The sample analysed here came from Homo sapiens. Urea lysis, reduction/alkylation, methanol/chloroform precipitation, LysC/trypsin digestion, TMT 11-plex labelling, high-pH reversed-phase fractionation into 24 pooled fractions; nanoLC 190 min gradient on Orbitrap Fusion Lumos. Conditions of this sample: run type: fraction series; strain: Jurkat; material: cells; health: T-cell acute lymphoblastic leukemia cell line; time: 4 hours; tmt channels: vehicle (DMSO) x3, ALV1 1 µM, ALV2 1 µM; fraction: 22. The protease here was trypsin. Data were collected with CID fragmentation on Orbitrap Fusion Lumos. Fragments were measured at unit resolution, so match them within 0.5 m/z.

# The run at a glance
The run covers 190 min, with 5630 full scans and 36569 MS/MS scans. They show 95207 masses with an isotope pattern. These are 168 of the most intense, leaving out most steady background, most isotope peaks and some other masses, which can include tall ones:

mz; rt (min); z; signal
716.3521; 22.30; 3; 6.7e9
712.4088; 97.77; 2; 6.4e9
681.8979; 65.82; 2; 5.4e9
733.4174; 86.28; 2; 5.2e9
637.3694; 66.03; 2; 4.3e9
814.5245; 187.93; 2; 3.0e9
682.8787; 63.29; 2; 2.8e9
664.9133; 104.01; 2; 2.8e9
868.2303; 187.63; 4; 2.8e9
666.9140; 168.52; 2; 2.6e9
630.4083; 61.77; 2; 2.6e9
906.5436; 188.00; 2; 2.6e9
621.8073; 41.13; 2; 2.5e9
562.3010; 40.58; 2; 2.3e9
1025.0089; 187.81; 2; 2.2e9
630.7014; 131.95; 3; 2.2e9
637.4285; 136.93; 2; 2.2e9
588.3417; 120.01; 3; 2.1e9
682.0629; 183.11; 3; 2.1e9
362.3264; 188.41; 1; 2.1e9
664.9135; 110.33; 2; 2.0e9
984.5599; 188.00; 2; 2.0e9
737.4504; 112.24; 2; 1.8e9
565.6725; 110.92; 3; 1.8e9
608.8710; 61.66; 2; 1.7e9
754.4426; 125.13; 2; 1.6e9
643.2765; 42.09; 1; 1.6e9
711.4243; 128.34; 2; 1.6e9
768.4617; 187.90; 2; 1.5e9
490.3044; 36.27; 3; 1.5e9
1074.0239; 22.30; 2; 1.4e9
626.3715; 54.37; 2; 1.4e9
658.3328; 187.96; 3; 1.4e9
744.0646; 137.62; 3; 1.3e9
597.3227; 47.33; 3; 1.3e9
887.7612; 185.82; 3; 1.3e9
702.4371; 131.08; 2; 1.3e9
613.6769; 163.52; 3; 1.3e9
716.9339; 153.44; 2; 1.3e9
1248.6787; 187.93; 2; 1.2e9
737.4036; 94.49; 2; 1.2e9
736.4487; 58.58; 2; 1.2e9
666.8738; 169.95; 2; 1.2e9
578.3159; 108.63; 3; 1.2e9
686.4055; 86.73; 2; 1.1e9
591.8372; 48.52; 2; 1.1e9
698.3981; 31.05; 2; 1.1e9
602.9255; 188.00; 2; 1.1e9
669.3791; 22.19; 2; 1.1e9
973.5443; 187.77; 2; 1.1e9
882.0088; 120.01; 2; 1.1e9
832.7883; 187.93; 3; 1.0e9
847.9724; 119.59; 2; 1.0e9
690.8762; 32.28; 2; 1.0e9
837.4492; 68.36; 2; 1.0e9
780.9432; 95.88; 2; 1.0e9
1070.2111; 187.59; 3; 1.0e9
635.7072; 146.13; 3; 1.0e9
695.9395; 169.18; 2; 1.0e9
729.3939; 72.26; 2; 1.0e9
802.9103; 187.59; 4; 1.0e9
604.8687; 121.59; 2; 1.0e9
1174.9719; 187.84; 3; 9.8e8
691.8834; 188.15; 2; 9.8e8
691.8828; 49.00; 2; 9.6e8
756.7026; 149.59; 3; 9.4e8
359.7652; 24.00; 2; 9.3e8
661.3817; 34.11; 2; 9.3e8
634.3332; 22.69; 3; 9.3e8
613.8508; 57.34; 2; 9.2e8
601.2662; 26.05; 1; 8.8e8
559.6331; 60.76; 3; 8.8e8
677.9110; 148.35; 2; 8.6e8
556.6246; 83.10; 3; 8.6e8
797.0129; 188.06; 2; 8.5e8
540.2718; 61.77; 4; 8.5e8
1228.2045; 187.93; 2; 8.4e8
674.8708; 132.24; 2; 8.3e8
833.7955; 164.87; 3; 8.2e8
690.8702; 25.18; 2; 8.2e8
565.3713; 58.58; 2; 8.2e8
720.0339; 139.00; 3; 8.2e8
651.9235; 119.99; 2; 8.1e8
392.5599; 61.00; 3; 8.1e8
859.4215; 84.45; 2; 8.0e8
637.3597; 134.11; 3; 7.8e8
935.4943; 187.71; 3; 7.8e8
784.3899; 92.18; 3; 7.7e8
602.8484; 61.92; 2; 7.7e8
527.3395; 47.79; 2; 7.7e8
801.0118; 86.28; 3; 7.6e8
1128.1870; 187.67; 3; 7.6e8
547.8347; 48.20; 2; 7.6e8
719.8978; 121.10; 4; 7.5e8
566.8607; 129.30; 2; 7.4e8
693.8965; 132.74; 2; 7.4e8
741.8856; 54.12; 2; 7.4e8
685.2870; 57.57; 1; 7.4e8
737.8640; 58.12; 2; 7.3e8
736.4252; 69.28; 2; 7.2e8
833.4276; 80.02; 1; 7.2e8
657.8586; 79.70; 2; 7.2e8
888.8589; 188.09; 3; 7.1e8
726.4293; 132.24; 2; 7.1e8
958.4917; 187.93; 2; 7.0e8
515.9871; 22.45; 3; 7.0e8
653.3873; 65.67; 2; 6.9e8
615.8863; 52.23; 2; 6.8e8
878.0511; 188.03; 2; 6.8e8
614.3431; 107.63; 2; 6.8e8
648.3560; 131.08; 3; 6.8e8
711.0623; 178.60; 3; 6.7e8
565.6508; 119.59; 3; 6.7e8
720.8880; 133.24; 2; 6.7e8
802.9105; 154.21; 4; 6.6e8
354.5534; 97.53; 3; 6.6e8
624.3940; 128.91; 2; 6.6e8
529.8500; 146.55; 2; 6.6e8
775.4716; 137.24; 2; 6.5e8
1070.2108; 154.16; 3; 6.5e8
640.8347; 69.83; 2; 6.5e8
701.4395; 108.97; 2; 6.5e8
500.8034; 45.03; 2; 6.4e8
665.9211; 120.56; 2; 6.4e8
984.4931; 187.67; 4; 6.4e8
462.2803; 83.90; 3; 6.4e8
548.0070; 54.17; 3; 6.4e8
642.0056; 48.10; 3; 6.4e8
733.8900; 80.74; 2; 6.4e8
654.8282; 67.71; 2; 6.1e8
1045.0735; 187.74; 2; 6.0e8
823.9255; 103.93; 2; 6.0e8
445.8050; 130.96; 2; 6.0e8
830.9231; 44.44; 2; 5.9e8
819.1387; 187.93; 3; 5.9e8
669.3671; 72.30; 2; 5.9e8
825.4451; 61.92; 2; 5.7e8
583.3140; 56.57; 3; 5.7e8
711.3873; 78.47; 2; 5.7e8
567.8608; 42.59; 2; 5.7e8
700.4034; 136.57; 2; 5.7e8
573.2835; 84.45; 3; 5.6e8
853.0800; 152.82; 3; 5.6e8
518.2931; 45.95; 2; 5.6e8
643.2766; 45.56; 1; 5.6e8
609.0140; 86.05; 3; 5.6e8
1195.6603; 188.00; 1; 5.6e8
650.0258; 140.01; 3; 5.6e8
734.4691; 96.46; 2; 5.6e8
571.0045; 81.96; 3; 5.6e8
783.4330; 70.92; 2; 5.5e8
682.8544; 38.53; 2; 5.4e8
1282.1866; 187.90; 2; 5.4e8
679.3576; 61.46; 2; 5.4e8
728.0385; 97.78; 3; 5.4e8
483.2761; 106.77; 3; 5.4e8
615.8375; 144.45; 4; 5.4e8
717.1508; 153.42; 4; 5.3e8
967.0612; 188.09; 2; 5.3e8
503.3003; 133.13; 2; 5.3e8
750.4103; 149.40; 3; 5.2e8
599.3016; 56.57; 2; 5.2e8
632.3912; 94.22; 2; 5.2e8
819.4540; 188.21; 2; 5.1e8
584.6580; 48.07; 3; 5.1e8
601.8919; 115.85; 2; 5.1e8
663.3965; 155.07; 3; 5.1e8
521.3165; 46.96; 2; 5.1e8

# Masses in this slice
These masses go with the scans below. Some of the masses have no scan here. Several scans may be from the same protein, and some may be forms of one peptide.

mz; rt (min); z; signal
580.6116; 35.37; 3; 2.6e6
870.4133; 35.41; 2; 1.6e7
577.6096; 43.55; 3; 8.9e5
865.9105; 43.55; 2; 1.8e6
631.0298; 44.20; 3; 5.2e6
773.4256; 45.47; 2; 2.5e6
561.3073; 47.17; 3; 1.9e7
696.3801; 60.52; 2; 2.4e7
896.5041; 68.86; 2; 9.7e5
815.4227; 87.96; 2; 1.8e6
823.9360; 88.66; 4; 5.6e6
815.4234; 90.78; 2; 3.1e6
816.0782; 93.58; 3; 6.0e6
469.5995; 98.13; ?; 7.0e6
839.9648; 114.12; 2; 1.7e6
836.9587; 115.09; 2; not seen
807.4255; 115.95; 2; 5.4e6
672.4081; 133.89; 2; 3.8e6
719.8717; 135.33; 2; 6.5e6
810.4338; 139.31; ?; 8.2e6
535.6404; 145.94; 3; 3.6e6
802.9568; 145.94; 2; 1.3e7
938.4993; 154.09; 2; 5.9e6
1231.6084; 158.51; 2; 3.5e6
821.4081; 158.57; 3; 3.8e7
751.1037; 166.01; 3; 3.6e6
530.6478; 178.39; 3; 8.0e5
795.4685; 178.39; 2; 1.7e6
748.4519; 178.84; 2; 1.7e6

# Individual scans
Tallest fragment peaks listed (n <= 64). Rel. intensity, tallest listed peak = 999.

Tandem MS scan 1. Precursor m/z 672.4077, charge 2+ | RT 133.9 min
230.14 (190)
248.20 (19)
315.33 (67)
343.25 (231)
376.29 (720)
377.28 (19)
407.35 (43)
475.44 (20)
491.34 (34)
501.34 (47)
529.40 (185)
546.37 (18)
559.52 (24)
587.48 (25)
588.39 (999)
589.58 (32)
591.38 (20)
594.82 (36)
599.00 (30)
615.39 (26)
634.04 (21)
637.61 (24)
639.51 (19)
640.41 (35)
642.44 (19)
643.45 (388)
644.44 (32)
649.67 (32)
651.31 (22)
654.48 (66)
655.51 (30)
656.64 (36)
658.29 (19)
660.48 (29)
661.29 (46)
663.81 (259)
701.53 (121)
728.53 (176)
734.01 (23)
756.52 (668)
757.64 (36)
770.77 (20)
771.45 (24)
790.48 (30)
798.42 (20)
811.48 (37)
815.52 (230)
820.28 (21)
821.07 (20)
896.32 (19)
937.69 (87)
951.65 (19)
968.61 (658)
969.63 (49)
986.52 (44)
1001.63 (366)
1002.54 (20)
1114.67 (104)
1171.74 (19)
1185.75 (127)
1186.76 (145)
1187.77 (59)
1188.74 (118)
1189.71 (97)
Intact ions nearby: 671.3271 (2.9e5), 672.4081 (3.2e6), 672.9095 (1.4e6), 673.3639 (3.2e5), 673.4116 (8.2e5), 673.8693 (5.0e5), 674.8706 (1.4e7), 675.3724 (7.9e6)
Top hit: [+229.1629]-LWNIPDK[+229.1629], probability 0.99
Annotation: 376.29 is y1+, 491.34 is y2+, 588.39 is y3+, 701.53 is y4+, 815.52 is y5+, 1001.63 is y6+, 343.25 is b1+, 529.40 is b2+, 643.45 is b3+, 756.52 is b4+, 968.61 is b6+, 798.42 is y5-NH3+, 315.33 is a1+, 615.39 is a3+, 728.53 is a4+, 377.28 is y1+ 13C, 589.58 is y3+ 13C, 644.44 is b3+ 13C, 757.64 is b4+ 13C, 969.63 is b6+ 13C, 1002.54 is y6+ 13C

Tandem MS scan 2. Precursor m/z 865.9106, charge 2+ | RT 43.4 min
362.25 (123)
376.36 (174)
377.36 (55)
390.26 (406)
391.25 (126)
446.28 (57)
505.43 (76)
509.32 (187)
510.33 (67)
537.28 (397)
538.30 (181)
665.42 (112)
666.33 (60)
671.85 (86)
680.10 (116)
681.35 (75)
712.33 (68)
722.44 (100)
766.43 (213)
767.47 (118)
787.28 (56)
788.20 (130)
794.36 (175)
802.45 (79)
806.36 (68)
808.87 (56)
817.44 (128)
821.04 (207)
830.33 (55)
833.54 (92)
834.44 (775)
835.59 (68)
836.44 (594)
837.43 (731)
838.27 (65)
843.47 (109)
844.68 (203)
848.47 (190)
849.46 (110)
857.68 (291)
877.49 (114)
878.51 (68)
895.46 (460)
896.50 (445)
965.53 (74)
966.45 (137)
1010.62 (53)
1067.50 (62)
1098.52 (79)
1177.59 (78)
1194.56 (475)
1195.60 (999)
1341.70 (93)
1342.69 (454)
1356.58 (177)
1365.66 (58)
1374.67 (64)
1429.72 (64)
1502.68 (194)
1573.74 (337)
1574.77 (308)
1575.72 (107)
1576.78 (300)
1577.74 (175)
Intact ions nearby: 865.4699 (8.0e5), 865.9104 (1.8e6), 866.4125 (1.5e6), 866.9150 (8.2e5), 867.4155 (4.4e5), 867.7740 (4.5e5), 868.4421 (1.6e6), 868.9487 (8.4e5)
Top hit: [+229.1629]-C[+57.0215]FPSDETC[+57.0215]EK[+229.1629], probability 0.99
Annotation: 376.36 is y1+, 505.43 is y2+, 665.42 is y3+, 766.43 is y4+, 895.46 is y5+, 1010.62 is y6+, 1194.56 is y8+, 1341.70 is y9+, 390.26 is b1+, 537.28 is b2+, 836.44 is b5+, 965.53 is b6+, 877.49 is y5-H2O+, 1177.59 is y8-NH3+, 362.25 is a1+, 509.32 is a2+, 377.36 is y1+ 13C, 391.25 is b1+ 13C, 538.30 is b2+ 13C, 666.33 is y3+ 13C, 767.47 is y4+ 13C

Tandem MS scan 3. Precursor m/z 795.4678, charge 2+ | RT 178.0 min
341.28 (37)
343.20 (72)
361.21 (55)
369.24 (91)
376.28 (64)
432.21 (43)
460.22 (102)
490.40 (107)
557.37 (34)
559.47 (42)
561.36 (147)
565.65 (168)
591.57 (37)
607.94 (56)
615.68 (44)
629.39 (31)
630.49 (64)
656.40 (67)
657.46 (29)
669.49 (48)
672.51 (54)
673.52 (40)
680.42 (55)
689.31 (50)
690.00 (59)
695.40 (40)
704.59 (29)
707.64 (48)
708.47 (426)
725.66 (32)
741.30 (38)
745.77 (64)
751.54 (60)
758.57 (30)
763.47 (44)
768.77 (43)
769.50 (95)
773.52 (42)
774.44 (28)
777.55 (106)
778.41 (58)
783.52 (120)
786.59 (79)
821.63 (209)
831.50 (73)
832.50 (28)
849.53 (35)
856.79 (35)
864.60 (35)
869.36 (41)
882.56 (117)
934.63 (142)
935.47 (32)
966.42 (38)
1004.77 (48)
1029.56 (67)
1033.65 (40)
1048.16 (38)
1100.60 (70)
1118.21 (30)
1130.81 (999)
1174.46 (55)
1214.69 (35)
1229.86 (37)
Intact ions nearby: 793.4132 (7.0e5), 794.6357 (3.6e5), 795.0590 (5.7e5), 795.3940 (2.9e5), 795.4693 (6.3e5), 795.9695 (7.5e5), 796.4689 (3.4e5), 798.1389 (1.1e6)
Top hit: LSC[+57.0215]VPVLIFANK[+229.1629], probability 0.99
Annotation: 376.28 is y1+, 490.40 is y2+, 561.36 is y3+, 708.47 is y4+, 821.63 is y5+, 934.63 is y6+, 1033.65 is y7+, 1130.81 is y8+, 1229.86 is y9+, 695.40 is y10++, 361.21 is b3+, 460.22 is b4+, 557.37 is b5+, 656.40 is b6+, 769.50 is b7+, 882.56 is b8+, 1029.56 is b9+, 1100.60 is b10+, 1214.69 is b11+, 343.20 is b3-H2O+, 751.54 is b7-H2O+, 864.60 is b8-H2O+, 432.21 is a4+, 657.46 is b6+ 13C, 935.47 is y6+ 13C

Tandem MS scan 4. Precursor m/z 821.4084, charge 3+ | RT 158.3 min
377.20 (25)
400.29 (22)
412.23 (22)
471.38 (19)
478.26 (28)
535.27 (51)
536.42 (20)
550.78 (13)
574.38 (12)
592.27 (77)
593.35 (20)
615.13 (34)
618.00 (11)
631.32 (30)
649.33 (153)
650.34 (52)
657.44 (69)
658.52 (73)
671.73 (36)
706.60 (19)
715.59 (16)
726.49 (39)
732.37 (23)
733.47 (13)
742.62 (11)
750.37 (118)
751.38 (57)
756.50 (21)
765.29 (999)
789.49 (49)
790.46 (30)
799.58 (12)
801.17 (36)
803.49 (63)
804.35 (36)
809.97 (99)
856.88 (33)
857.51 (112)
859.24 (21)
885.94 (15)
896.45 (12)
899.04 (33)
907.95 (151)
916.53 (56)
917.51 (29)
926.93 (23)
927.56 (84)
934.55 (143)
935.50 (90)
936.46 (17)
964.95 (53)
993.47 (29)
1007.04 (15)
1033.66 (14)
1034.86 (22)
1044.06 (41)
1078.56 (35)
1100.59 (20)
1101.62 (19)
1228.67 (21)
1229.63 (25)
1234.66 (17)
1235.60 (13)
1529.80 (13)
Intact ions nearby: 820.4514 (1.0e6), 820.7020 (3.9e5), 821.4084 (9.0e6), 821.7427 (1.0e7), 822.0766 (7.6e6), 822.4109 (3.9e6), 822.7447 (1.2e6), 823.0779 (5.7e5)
Top hit: [+229.1629]-AVAWC[+57.0215]PWQSNVLATGGGTSDR, probability 0.99
Annotation: 377.20 is y3+, 478.26 is y4+, 535.27 is y5+, 592.27 is y6+, 649.33 is y7+, 750.37 is y8+, 934.55 is y10+, 1234.66 is y13+, 400.29 is b2+, 471.38 is b3+, 657.44 is b4+, 1100.59 is b7+, 1228.67 is b8+, 765.29 is b11++, 856.88 is b13++, 907.95 is b14++, 631.32 is y7-H2O+, 732.37 is y8-H2O+, 803.49 is y9-H2O+, 916.53 is y10-H2O+, 789.49 is a5+, 536.42 is y5+ 13C, 593.35 is y6+ 13C, 650.34 is y7+ 13C, 733.47 is y8-H2O+ 13C, 751.38 is y8+ 13C, 935.50 is y10+ 13C, 1235.60 is y13+ 13C

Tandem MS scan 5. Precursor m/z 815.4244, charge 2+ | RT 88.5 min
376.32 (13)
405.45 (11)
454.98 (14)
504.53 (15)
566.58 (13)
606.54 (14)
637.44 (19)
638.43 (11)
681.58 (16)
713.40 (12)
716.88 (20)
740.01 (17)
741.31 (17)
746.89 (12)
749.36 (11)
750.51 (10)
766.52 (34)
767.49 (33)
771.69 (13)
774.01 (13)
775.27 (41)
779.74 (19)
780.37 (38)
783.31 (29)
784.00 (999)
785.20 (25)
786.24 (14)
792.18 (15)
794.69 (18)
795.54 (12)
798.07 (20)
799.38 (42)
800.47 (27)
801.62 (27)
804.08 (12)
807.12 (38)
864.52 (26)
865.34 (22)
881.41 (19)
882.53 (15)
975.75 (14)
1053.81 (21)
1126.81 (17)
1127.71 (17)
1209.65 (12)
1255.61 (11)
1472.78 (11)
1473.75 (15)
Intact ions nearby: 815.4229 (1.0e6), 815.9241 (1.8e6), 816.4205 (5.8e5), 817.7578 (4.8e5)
Top hit: [+229.1629]-QM[+15.9949]MIDEFNK[+229.1629], probability 0.45; [+229.1629]-QMM[+15.9949]IDEFNK[+229.1629], probability 0.45
The peaks do not settle the modification site.
Annotation, assuming the first: 766.52 is y4+

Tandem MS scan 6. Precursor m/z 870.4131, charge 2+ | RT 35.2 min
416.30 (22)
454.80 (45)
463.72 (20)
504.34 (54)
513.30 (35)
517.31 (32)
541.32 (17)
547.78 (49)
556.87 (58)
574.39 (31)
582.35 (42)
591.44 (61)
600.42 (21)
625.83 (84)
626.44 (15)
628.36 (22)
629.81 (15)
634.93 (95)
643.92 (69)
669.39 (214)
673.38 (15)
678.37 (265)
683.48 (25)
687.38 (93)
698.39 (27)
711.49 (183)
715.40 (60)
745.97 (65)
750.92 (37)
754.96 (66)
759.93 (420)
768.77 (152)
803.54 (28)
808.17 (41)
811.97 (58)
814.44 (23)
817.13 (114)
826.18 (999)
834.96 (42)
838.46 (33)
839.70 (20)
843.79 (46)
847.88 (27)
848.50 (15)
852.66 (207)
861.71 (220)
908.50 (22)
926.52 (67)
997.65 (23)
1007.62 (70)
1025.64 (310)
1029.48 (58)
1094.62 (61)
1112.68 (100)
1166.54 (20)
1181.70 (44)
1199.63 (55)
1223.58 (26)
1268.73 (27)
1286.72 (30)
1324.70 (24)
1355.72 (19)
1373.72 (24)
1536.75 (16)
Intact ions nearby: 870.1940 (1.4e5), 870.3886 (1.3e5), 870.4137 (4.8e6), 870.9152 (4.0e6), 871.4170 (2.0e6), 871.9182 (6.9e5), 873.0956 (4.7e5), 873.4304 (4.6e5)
Top hit: [+229.1629]-WTGHGGTVSSSSYNA, probability 0.99
Annotation: 541.32 is y5+, 628.36 is y6+, 715.40 is y7+, 814.44 is y8+, 1029.48 is y11+, 1223.58 is y13+, 1324.70 is y14+, 416.30 is b1+, 517.31 is b2+, 574.39 is b3+, 711.49 is b4+, 926.52 is b7+, 1025.64 is b8+, 1112.68 is b9+, 1199.63 is b10+, 1286.72 is b11+, 1373.72 is b12+, 687.38 is b12++, 1536.75 is b13+, 826.18 is b14++, 698.39 is y7-NH3+, 908.50 is b7-H2O+, 1007.62 is b8-H2O+, 1094.62 is b9-H2O+, 1181.70 is b10-H2O+, 1268.73 is b11-H2O+, 634.93 is b11-H2O++, 1355.72 is b12-H2O+, 759.93 is b13-H2O++, 817.13 is b14-H2O++, 683.48 is a4+, 997.65 is a8+, 861.71 is parent-H2O++

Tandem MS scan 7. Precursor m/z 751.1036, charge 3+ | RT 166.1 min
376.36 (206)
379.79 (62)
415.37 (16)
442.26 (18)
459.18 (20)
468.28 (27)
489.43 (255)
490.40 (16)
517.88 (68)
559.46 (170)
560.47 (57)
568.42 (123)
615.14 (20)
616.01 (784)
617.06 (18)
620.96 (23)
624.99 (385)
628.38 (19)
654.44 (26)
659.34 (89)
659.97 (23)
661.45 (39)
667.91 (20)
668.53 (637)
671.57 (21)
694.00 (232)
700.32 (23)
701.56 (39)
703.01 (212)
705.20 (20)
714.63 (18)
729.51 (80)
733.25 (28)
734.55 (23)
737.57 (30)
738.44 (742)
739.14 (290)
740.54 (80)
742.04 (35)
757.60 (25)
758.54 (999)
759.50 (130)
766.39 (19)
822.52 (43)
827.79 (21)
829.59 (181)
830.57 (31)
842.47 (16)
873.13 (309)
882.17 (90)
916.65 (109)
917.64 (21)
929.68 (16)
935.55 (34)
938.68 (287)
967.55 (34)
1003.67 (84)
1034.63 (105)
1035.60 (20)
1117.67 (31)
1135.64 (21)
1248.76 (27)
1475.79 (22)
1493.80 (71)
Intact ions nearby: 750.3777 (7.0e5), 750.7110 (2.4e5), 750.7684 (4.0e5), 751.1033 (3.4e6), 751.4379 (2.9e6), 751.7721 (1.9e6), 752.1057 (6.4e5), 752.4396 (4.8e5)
Top hit: [+229.1629]-YEAAGTLVTLSSAPTAIK[+229.1629], probability 0.99
Annotation: 376.36 is y1+, 489.43 is y2+, 661.45 is y4+, 758.54 is y5+, 379.79 is y5++, 829.59 is y6+, 916.65 is y7+, 1003.67 is y8+, 822.52 is b6+, 935.55 is b7+, 1034.63 is b8+, 1135.64 is b9+, 568.42 is b9++, 1248.76 is b10+, 624.99 is b10++, 668.53 is b11++, 1493.80 is b13+, 882.17 is b16++, 938.68 is b17++, 740.54 is y5-H2O+, 1117.67 is b9-H2O+, 616.01 is b10-H2O++, 703.01 is b12-H2O++, 1475.79 is b13-H2O+, 738.44 is b13-H2O++, 873.13 is b16-H2O++, 659.34 is y11++ or b11-H2O++, 490.40 is y2+ 13C, 759.50 is y5+ 13C, 830.57 is y6+ 13C, 1035.60 is b8+ 13C

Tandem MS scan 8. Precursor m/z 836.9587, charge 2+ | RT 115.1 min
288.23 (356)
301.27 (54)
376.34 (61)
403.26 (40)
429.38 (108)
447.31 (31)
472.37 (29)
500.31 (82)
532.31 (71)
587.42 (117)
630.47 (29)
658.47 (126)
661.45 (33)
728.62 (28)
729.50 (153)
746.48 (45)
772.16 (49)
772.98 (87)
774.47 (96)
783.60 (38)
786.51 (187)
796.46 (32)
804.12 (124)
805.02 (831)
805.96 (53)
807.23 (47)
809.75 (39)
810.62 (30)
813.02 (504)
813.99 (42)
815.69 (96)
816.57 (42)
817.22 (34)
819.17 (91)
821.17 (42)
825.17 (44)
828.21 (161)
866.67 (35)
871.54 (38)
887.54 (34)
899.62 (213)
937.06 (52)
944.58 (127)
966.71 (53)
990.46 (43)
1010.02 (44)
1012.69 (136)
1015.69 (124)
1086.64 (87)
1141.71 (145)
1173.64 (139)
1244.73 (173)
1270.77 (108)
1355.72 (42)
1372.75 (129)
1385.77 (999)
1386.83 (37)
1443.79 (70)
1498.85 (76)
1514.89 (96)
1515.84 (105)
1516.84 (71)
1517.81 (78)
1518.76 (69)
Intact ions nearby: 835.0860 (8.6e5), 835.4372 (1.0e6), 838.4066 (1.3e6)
Top hit: [+229.1629]-AQASAAGILEEDLR, probability 0.99
Annotation: 288.23 is y2+, 403.26 is y3+, 532.31 is y4+, 661.45 is y5+, 774.47 is y6+, 887.54 is y7+, 944.58 is y8+, 1015.69 is y9+, 1086.64 is y10+, 1173.64 is y11+, 1244.73 is y12+, 1372.75 is y13+, 301.27 is b1+, 429.38 is b2+, 500.31 is b3+, 587.42 is b4+, 658.47 is b5+, 729.50 is b6+, 786.51 is b7+, 899.62 is b8+, 1012.69 is b9+, 1141.71 is b10+, 1270.77 is b11+, 1385.77 is b12+, 1498.85 is b13+, 1355.72 is y13-NH3+, 472.37 is a3+, 630.47 is a5+, 871.54 is a8+, 828.21 is parent-H2O++, 1386.83 is b12+ 13C

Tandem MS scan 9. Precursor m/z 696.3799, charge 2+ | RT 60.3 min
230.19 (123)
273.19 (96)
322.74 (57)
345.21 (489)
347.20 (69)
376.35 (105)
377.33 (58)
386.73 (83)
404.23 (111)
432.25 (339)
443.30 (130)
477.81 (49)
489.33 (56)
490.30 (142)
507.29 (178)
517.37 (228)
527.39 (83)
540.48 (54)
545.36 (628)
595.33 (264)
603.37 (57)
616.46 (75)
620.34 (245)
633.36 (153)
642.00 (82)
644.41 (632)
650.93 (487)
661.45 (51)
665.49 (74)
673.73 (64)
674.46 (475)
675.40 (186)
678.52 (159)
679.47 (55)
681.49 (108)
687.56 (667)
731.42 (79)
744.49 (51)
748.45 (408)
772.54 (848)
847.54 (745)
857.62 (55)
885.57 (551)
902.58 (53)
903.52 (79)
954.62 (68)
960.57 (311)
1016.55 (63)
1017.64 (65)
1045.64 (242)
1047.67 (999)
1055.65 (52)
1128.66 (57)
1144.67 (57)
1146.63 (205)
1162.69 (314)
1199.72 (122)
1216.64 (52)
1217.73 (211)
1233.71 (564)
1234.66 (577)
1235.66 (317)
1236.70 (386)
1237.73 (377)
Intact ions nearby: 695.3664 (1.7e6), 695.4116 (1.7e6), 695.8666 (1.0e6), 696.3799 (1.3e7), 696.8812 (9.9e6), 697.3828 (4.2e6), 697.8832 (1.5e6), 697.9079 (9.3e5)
Top hit: [+229.1629]-DSIVQLC[+57.0215]TAR, probability 0.99
Annotation: 347.20 is y3+, 507.29 is y4+, 620.34 is y5+, 748.45 is y6+, 847.54 is y7+, 960.57 is y8+, 1047.67 is y9+, 345.21 is b1+, 432.25 is b2+, 545.36 is b3+, 644.41 is b4+, 772.54 is b5+, 885.57 is b6+, 1045.64 is b7+, 1146.63 is b8+, 1217.73 is b9+, 489.33 is y4-H2O+, 490.30 is y4-NH3+, 603.37 is y5-NH3+, 731.42 is y6-NH3+, 527.39 is b3-H2O+, 1128.66 is b8-H2O+, 1199.72 is b9-H2O+, 404.23 is a2+, 517.37 is a3+, 616.46 is a4+, 744.49 is a5+, 857.62 is a6+, 1017.64 is a7+, 687.56 is parent-H2O++

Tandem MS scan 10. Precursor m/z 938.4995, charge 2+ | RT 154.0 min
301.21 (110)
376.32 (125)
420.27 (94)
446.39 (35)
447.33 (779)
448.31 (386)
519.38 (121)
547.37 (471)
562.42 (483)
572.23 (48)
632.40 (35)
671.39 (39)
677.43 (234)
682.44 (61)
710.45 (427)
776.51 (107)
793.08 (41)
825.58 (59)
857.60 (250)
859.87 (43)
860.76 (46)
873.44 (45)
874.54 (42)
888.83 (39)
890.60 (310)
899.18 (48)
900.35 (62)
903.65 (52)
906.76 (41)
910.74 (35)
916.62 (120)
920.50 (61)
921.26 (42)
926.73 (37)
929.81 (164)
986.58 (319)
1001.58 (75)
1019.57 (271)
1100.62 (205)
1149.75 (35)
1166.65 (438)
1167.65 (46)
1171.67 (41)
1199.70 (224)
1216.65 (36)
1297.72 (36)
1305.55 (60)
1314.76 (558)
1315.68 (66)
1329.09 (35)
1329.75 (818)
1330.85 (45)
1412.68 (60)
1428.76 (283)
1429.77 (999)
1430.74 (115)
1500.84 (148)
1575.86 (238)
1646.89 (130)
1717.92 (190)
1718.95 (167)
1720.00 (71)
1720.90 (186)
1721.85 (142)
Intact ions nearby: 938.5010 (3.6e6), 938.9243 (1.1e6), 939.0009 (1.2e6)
Top hit: [+229.1629]-AFVYFENVDDAK[+229.1629], probability 0.99
Annotation: 376.32 is y1+, 447.33 is y2+, 562.42 is y3+, 677.43 is y4+, 776.51 is y5+, 890.60 is y6+, 1019.57 is y7+, 1166.65 is y8+, 1329.75 is y9+, 1428.76 is y10+, 1575.86 is y11+, 301.21 is b1+, 547.37 is b3+, 710.45 is b4+, 857.60 is b5+, 986.58 is b6+, 1100.62 is b7+, 1199.70 is b8+, 1314.76 is b9+, 1429.77 is b10+, 1500.84 is b11+, 873.44 is y6-NH3+, 1001.58 is y7-H2O+, 1149.75 is y8-NH3+, 1297.72 is b9-NH3+, 1412.68 is b10-NH3+, 420.27 is a2+, 519.38 is a3+, 682.44 is a4+, 1171.67 is a8+, 929.81 is parent-H2O++, 1167.65 is y8+ 13C, 1315.68 is b9+ 13C, 1330.85 is y9+ 13C, 1430.74 is b10+ 13C

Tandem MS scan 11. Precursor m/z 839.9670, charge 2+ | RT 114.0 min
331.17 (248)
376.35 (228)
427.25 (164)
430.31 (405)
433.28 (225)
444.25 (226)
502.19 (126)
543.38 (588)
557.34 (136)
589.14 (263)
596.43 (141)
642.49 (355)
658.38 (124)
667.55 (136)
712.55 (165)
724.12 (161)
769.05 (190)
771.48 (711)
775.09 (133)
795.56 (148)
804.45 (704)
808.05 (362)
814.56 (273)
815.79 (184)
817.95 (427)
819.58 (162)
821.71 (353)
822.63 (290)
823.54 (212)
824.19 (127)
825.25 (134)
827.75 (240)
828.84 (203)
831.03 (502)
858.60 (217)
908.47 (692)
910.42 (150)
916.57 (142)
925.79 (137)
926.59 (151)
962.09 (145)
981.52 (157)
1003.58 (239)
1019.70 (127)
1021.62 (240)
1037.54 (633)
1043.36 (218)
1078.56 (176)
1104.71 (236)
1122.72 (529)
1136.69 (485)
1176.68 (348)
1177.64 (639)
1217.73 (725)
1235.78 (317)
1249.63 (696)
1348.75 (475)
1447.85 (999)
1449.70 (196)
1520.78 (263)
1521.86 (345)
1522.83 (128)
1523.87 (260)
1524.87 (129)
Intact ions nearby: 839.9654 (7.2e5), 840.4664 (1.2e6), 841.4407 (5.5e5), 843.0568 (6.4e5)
Top hit: [+229.1629]-TVLVESYTLPDGR, probability 0.99
Annotation: 444.25 is y4+, 557.34 is y5+, 658.38 is y6+, 908.47 is y8+, 1037.54 is y9+, 1136.69 is y10+, 1249.63 is y11+, 1348.75 is y12+, 331.17 is b1+, 430.31 is b2+, 543.38 is b3+, 642.49 is b4+, 771.48 is b5+, 858.60 is b6+, 1021.62 is b7+, 1122.72 is b8+, 1235.78 is b9+, 1447.85 is b11+, 427.25 is y4-NH3+, 804.45 is y7-NH3+, 1003.58 is b7-H2O+, 1104.71 is b8-H2O+, 1217.73 is b9-H2O+, 831.03 is parent-H2O++

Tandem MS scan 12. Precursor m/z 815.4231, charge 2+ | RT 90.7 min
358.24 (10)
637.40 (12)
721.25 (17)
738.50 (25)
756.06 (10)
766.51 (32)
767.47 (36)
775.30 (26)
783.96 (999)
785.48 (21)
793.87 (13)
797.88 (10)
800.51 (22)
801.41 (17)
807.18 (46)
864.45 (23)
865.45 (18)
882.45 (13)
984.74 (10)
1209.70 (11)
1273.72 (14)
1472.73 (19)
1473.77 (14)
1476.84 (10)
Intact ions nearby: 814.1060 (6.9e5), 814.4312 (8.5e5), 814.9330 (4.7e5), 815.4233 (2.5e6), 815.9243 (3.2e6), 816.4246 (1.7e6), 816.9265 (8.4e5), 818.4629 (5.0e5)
Top hit: [+229.1629]-QMM[+15.9949]IDEFNK[+229.1629], probability 0.55; [+229.1629]-QM[+15.9949]MIDEFNK[+229.1629], probability 0.35
The peaks do not settle the modification site.
Annotation, assuming the first: 637.40 is y3+, 766.51 is y4+

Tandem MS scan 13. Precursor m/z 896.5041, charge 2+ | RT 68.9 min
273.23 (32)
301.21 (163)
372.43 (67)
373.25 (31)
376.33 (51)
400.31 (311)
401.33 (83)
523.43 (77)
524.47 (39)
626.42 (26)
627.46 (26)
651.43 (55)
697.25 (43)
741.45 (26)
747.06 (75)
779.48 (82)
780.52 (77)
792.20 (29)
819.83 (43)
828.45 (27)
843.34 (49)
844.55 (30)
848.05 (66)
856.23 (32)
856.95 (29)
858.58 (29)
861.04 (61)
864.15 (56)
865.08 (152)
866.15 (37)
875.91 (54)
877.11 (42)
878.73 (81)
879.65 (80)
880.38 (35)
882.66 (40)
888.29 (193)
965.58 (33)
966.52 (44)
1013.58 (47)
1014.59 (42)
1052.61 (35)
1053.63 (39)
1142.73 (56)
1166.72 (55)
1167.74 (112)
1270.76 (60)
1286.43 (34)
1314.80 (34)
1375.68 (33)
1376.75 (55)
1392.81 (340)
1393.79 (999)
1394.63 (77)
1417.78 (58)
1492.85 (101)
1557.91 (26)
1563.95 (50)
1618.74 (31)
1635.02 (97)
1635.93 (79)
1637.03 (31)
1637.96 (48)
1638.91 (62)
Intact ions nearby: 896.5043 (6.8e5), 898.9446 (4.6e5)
Top hit: [+229.1629]-AVPENSSVQQFK[+229.1629], probability 0.99
Annotation: 376.33 is y1+, 523.43 is y2+, 651.43 is y3+, 779.48 is y4+, 878.73 is y5+, 965.58 is y6+, 1052.61 is y7+, 1166.72 is y8+, 1392.81 is y10+, 301.21 is b1+, 400.31 is b2+, 626.42 is b4+, 1013.58 is b8+, 1375.68 is y10-NH3+, 273.23 is a1+, 372.43 is a2+, 888.29 is parent-NH3++, 401.33 is b2+ 13C

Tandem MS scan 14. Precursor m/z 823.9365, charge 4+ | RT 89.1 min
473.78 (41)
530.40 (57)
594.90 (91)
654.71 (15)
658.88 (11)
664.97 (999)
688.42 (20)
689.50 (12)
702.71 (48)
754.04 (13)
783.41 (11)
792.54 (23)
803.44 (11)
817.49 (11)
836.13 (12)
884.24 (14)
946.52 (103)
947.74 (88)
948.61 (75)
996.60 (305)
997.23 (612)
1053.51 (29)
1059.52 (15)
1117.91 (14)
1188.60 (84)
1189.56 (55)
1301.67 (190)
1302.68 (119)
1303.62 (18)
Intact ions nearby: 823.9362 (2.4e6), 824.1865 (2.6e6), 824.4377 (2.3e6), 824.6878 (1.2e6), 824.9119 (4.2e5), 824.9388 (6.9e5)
Top hit: [+229.1629]-EAEEEELEIPPQYQAGGSGIHRPVAK[+229.1629], probability 0.90
Annotation: 996.60 is y17++, 664.97 is y17+++, 1053.51 is y18++, 702.71 is y18+++, 688.42 is b4+, 946.52 is b6+, 473.78 is b6++, 1059.52 is b7+, 530.40 is b7++, 1188.60 is b8+, 594.90 is b8++, 1301.67 is b9+, 1189.56 is b8+ 13C, 1302.68 is b9+ 13C

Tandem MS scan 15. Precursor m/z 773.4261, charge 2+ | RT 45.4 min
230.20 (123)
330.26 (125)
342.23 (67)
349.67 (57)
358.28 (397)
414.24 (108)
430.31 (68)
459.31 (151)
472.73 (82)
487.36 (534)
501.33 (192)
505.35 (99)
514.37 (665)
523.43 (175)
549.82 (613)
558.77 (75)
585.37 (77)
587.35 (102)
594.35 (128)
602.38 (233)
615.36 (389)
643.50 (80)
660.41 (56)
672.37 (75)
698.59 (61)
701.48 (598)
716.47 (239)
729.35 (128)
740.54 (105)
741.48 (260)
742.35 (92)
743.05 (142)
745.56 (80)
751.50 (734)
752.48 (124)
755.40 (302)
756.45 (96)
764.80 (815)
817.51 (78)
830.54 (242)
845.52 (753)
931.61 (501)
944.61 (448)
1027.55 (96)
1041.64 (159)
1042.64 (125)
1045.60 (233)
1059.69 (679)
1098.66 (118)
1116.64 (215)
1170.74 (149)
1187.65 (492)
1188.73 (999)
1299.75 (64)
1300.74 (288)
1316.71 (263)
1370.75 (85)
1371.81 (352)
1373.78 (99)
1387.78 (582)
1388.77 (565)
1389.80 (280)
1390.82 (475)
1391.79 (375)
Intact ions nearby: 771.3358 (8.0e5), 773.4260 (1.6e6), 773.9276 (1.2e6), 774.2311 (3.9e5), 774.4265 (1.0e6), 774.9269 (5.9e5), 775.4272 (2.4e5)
Top hit: [+229.1629]-QEQTEVTAALAR, probability 0.99
Annotation: 430.31 is y4+, 501.33 is y5+, 602.38 is y6+, 701.48 is y7+, 830.54 is y8+, 931.61 is y9+, 1059.69 is y10+, 1188.73 is y11+, 358.28 is b1+, 487.36 is b2+, 615.36 is b3+, 716.47 is b4+, 845.52 is b5+, 944.61 is b6+, 1045.60 is b7+, 1116.64 is b8+, 1187.65 is b9+, 1300.74 is b10+, 1371.81 is b11+, 585.37 is y6-NH3+, 1041.64 is y10-H2O+, 698.59 is b4-H2O+, 1027.55 is b7-H2O+, 1098.66 is b8-H2O+, 330.26 is a1+, 459.31 is a2+, 587.35 is a3+, 817.51 is a5+, 1170.74 is b9-NH3+ or y11-H2O+, 764.80 is parent-H2O++

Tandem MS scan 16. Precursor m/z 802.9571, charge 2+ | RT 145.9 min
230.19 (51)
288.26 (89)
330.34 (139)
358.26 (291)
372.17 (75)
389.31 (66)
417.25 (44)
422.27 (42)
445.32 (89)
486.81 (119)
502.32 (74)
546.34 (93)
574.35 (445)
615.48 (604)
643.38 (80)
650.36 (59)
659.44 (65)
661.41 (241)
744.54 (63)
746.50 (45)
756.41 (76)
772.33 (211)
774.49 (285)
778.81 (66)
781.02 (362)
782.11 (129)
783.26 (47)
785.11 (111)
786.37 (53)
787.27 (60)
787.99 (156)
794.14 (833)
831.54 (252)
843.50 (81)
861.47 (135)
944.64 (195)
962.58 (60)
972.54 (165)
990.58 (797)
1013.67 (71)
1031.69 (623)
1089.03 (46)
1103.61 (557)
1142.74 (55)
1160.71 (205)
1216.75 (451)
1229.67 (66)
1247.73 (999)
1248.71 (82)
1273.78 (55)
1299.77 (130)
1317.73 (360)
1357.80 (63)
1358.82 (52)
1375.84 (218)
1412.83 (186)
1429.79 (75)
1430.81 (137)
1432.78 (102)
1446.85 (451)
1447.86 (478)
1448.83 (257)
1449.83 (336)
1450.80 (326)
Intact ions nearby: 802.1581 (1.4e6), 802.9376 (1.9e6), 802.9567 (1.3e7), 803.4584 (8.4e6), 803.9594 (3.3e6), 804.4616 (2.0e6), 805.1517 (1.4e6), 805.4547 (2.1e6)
Top hit: [+229.1629]-QSESLSELITLR, probability 0.99
Annotation: 288.26 is y2+, 389.31 is y3+, 502.32 is y4+, 615.48 is y5+, 744.54 is y6+, 831.54 is y7+, 944.64 is y8+, 1031.69 is y9+, 1160.71 is y10+, 1247.73 is y11+, 358.26 is b1+, 445.32 is b2+, 574.35 is b3+, 661.41 is b4+, 774.49 is b5+, 861.47 is b6+, 990.58 is b7+, 1103.61 is b8+, 1216.75 is b9+, 1317.73 is b10+, 1430.81 is b11+, 1013.67 is y9-H2O+, 1142.74 is y10-H2O+, 1229.67 is y11-H2O+, 643.38 is b4-H2O+, 756.41 is b5-H2O+, 843.50 is b6-H2O+, 972.54 is b7-H2O+, 1299.77 is b10-H2O+, 1412.83 is b11-H2O+, 330.34 is a1+, 417.25 is a2+, 546.34 is a3+, 746.50 is a5+, 962.58 is a7+, 794.14 is parent-H2O++, 1248.71 is y11+ 13C

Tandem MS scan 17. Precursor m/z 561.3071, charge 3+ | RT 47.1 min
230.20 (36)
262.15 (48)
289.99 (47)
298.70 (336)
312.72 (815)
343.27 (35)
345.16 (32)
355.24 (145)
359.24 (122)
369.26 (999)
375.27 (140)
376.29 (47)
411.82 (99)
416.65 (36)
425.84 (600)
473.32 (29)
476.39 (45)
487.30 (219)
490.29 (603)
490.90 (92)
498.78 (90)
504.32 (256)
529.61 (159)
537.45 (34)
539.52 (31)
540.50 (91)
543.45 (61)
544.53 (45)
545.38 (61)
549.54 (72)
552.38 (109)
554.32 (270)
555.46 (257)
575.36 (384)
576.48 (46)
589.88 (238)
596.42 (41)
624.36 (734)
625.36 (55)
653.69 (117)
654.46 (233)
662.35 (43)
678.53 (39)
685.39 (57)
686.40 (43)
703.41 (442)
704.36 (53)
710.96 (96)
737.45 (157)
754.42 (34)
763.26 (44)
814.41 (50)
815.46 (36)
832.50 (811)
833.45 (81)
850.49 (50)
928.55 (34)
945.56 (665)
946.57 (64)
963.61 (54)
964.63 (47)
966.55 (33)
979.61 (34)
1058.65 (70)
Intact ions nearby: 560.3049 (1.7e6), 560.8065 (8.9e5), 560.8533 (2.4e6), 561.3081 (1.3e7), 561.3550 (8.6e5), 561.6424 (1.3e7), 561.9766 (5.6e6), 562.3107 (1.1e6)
Top hit: [+229.1629]-EQHLLEQAELSR, probability 0.99
Annotation: 262.15 is y2+, 375.27 is y3+, 504.32 is y4+, 575.36 is y5+, 703.41 is y6+, 945.56 is y8+, 473.32 is y8++, 1058.65 is y9+, 529.61 is y9++, 662.35 is y11++, 359.24 is b1+, 487.30 is b2+, 624.36 is b3+, 312.72 is b3++, 737.45 is b4+, 369.26 is b4++, 850.49 is b5+, 425.84 is b5++, 979.61 is b6+, 490.29 is b6++, 554.32 is b7++, 654.46 is b9++, 710.96 is b10++, 754.42 is b11++, 685.39 is y6-H2O+, 814.41 is y7-H2O+, 928.55 is y8-NH3+, 545.38 is b7-H2O++, 596.42 is a3+, 832.50 is y7+ or b5-H2O+, 376.29 is y3+ 13C, 576.48 is y5+ 13C, 625.36 is b3+ 13C, 704.36 is y6+ 13C, 946.57 is y8+ 13C

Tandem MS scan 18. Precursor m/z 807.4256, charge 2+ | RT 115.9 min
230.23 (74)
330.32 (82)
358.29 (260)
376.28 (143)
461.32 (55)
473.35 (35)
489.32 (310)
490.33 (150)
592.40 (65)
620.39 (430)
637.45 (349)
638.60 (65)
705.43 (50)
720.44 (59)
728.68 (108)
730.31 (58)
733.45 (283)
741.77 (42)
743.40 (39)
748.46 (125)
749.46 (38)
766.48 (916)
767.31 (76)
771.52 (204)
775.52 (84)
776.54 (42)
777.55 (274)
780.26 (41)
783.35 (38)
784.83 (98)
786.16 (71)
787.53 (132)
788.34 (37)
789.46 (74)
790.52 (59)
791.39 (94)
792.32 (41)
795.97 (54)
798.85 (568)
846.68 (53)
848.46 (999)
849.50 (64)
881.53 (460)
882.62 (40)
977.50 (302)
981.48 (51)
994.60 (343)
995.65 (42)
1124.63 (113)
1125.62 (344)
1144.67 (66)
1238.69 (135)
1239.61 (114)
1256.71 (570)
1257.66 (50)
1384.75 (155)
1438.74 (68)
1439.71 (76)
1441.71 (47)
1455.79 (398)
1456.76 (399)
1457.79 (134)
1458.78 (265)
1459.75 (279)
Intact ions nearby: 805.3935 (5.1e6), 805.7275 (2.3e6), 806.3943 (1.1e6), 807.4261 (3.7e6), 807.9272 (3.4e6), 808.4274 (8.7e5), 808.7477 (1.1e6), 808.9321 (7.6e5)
Top hit: [+229.1629]-QMMIDEFNK[+229.1629], probability 0.99
Annotation: 376.28 is y1+, 490.33 is y2+, 637.45 is y3+, 766.48 is y4+, 881.53 is y5+, 994.60 is y6+, 1125.62 is y7+, 1256.71 is y8+, 358.29 is b1+, 489.32 is b2+, 620.39 is b3+, 733.45 is b4+, 848.46 is b5+, 977.50 is b6+, 1124.63 is b7+, 473.35 is y2-NH3+, 748.46 is y4-H2O+, 330.32 is a1+, 461.32 is a2+, 592.40 is a3+, 705.43 is a4+, 1238.69 is b8+ or y8-H2O+, 798.85 is parent-H2O++, 638.60 is y3+ 13C, 767.31 is y4+ 13C, 849.50 is b5+ 13C, 882.62 is y5+ 13C, 995.65 is y6+ 13C, 1257.66 is y8+ 13C

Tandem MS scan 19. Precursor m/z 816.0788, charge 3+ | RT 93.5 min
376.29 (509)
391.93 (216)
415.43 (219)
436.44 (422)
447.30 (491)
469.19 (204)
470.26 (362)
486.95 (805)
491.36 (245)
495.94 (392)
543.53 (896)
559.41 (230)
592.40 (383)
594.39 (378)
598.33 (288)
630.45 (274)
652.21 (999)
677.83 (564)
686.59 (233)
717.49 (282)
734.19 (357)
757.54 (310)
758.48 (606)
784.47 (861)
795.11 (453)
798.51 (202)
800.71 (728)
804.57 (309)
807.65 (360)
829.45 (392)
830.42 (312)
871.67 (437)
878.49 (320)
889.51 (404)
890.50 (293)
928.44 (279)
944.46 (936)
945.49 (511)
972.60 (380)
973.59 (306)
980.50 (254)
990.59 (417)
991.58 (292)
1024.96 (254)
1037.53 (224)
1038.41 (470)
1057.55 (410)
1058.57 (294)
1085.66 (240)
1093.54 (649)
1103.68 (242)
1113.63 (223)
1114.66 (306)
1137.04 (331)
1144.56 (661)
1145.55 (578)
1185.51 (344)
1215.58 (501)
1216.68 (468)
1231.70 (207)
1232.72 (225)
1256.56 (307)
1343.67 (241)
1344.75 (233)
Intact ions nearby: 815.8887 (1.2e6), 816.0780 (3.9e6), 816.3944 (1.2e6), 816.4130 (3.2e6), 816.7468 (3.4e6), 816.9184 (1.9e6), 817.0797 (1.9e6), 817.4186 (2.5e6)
Top hit: [+229.1629]-SLEASTATLQASLDAC[+57.0215]QAHSR, probability 0.99
Annotation: 470.26 is y4+, 598.33 is y5+, 758.48 is y6+, 829.45 is y7+, 415.43 is y7++, 944.46 is y8+, 1057.55 is y9+, 1144.56 is y10+, 1215.58 is y11+, 1343.67 is y12+, 559.41 is b3+, 630.45 is b4+, 717.49 is b5+, 889.51 is b7+, 990.59 is b8+, 1103.68 is b9+, 1231.70 is b10+, 652.21 is b11++, 1024.96 is b18++, 1093.54 is b19++, 1137.04 is b20++, 972.60 is b8-H2O+, 1085.66 is b9-H2O+, 686.59 is b12-H2O++, 890.50 is b7+ 13C, 945.49 is y8+ 13C, 991.58 is b8+ 13C, 1058.57 is y9+ 13C, 1145.55 is y10+ 13C, 1216.68 is y11+ 13C, 1344.75 is y12+ 13C

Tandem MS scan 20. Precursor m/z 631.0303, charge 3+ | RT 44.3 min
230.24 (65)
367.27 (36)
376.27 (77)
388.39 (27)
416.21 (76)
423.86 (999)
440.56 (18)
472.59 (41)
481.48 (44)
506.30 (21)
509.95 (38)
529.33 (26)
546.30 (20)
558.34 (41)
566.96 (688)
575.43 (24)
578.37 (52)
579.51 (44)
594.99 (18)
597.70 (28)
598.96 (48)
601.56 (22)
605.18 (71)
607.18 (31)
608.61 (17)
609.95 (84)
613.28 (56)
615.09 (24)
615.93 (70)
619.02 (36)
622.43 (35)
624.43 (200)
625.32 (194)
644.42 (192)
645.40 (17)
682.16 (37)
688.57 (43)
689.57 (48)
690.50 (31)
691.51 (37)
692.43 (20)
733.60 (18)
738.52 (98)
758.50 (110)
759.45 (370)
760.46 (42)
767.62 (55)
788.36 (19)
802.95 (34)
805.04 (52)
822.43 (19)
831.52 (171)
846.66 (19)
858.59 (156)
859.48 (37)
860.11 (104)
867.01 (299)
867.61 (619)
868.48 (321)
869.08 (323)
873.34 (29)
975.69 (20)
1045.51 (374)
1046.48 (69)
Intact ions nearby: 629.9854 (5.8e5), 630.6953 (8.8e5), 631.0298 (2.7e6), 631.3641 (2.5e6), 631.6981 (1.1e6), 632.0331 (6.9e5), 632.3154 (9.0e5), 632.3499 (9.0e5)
Top hit: [+229.1629]-GELDDNGDLK[+229.1629]K[+229.1629], probability 0.99
Annotation: 376.27 is y1+, 733.60 is y2+, 367.27 is y2++, 846.66 is y3+, 423.86 is y3++, 481.48 is y4++, 509.95 is y5++, 566.96 is y6++, 624.43 is y7++, 682.16 is y8++, 738.52 is y9++, 802.95 is y10++, 416.21 is b2+, 529.33 is b3+, 644.42 is b4+, 759.45 is b5+, 1045.51 is b8+, 758.50 is b10++, 645.40 is b4+ 13C, 760.46 is b5+ 13C, 1046.48 is b8+ 13C

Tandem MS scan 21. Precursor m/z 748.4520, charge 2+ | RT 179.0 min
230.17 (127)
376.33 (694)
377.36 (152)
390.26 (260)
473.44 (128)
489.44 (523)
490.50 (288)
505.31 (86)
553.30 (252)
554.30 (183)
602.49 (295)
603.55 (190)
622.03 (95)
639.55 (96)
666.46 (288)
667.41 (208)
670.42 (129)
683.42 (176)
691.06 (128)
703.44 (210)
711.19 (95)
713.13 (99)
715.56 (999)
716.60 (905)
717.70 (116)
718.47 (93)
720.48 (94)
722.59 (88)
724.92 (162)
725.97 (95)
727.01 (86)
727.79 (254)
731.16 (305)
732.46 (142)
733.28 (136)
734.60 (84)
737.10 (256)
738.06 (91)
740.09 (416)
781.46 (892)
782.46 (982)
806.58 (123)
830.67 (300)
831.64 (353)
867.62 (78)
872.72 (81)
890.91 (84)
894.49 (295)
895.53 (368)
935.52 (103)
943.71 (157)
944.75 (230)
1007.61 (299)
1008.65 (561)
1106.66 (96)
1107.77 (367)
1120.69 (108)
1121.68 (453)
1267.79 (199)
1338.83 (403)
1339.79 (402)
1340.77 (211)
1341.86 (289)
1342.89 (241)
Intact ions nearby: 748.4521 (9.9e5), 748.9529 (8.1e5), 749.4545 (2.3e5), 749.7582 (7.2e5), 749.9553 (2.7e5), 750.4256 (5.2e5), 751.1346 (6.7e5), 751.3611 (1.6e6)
Top hit: [+229.1629]-C[+57.0215]YIDLIIK[+229.1629], probability 0.99
Annotation: 376.33 is y1+, 489.44 is y2+, 602.49 is y3+, 715.56 is y4+, 830.67 is y5+, 943.71 is y6+, 1106.66 is y7+, 390.26 is b1+, 553.30 is b2+, 666.46 is b3+, 781.46 is b4+, 894.49 is b5+, 1007.61 is b6+, 1120.69 is b7+, 377.36 is y1+ 13C

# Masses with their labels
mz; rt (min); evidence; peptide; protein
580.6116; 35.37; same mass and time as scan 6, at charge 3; [+229.1629]-WTGHGGTVSSSSYNA; PGD
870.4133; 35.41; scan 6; [+229.1629]-WTGHGGTVSSSSYNA; PGD
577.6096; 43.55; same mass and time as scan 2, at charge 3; [+229.1629]-C[+57.0215]FPSDETC[+57.0215]EK[+229.1629]; WDR44
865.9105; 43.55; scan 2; [+229.1629]-C[+57.0215]FPSDETC[+57.0215]EK[+229.1629]; WDR44
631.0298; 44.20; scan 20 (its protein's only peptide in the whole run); [+229.1629]-GELDDNGDLK[+229.1629]K[+229.1629]; INO80B (rests on one peptide)
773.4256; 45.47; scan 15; [+229.1629]-QEQTEVTAALAR; CEP250
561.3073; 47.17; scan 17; [+229.1629]-EQHLLEQAELSR; CEP250
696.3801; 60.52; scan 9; [+229.1629]-DSIVQLC[+57.0215]TAR; PRKAR1A
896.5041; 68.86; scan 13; [+229.1629]-AVPENSSVQQFK[+229.1629]; UBQLN1 (or a close relative)
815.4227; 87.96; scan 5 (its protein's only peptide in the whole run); [+229.1629]-QM[+15.9949]MIDEFNK[+229.1629] (site uncertain); KIF23 (rests on one peptide)
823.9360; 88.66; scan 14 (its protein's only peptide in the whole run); [+229.1629]-EAEEEELEIPPQYQAGGSGIHRPVAK[+229.1629]; RRP12 (rests on one peptide)
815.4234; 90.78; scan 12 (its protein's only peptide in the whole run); [+229.1629]-QMM[+15.9949]IDEFNK[+229.1629] (site uncertain); KIF23 (rests on one peptide)
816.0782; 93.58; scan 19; [+229.1629]-SLEASTATLQASLDAC[+57.0215]QAHSR; CEP250
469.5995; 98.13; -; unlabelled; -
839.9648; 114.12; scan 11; [+229.1629]-TVLVESYTLPDGR; ACTR2
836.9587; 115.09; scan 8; [+229.1629]-AQASAAGILEEDLR; CEP250
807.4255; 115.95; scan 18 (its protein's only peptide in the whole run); [+229.1629]-QMMIDEFNK[+229.1629]; KIF23 (rests on one peptide)
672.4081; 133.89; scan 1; [+229.1629]-LWNIPDK[+229.1629]; WDR44
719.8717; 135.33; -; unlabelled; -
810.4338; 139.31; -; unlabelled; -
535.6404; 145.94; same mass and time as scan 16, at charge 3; [+229.1629]-QSESLSELITLR; CEP250
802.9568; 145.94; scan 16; [+229.1629]-QSESLSELITLR; CEP250
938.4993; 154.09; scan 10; [+229.1629]-AFVYFENVDDAK[+229.1629]; TRA2B
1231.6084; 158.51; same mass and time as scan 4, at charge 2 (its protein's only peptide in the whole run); [+229.1629]-AVAWC[+57.0215]PWQSNVLATGGGTSDR; CDC20 (rests on one peptide)
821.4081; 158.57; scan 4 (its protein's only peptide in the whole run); [+229.1629]-AVAWC[+57.0215]PWQSNVLATGGGTSDR; CDC20 (rests on one peptide)
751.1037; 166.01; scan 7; [+229.1629]-YEAAGTLVTLSSAPTAIK[+229.1629]; COPB1
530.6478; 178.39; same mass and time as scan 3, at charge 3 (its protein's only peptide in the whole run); LSC[+57.0215]VPVLIFANK[+229.1629]; ARL3 (rests on one peptide)
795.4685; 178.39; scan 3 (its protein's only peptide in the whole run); LSC[+57.0215]VPVLIFANK[+229.1629]; ARL3 (rests on one peptide)
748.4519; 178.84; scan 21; [+229.1629]-C[+57.0215]YIDLIIK[+229.1629]; COPB1

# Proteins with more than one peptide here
- Scans 1 and 2: 2 peptides of WD repeat-containing protein 44 (WDR44, Q5JSH3). These scans cover residues 140-149 and 674-680 of its 913 residues.
- Scans 7 and 21: 2 peptides of Coatomer subunit beta (COPB1, P53618). These scans cover residues 262-279 and 284-291 of its 953 residues.
- Scans 8, 15, 16, 17 and 19: 5 peptides of Centrosome-associated protein CEP250 (CEP250, Q9BV73). These scans cover residues 535-546, 561-572, 1369-1382 and 1981-2013 of its 2442 residues.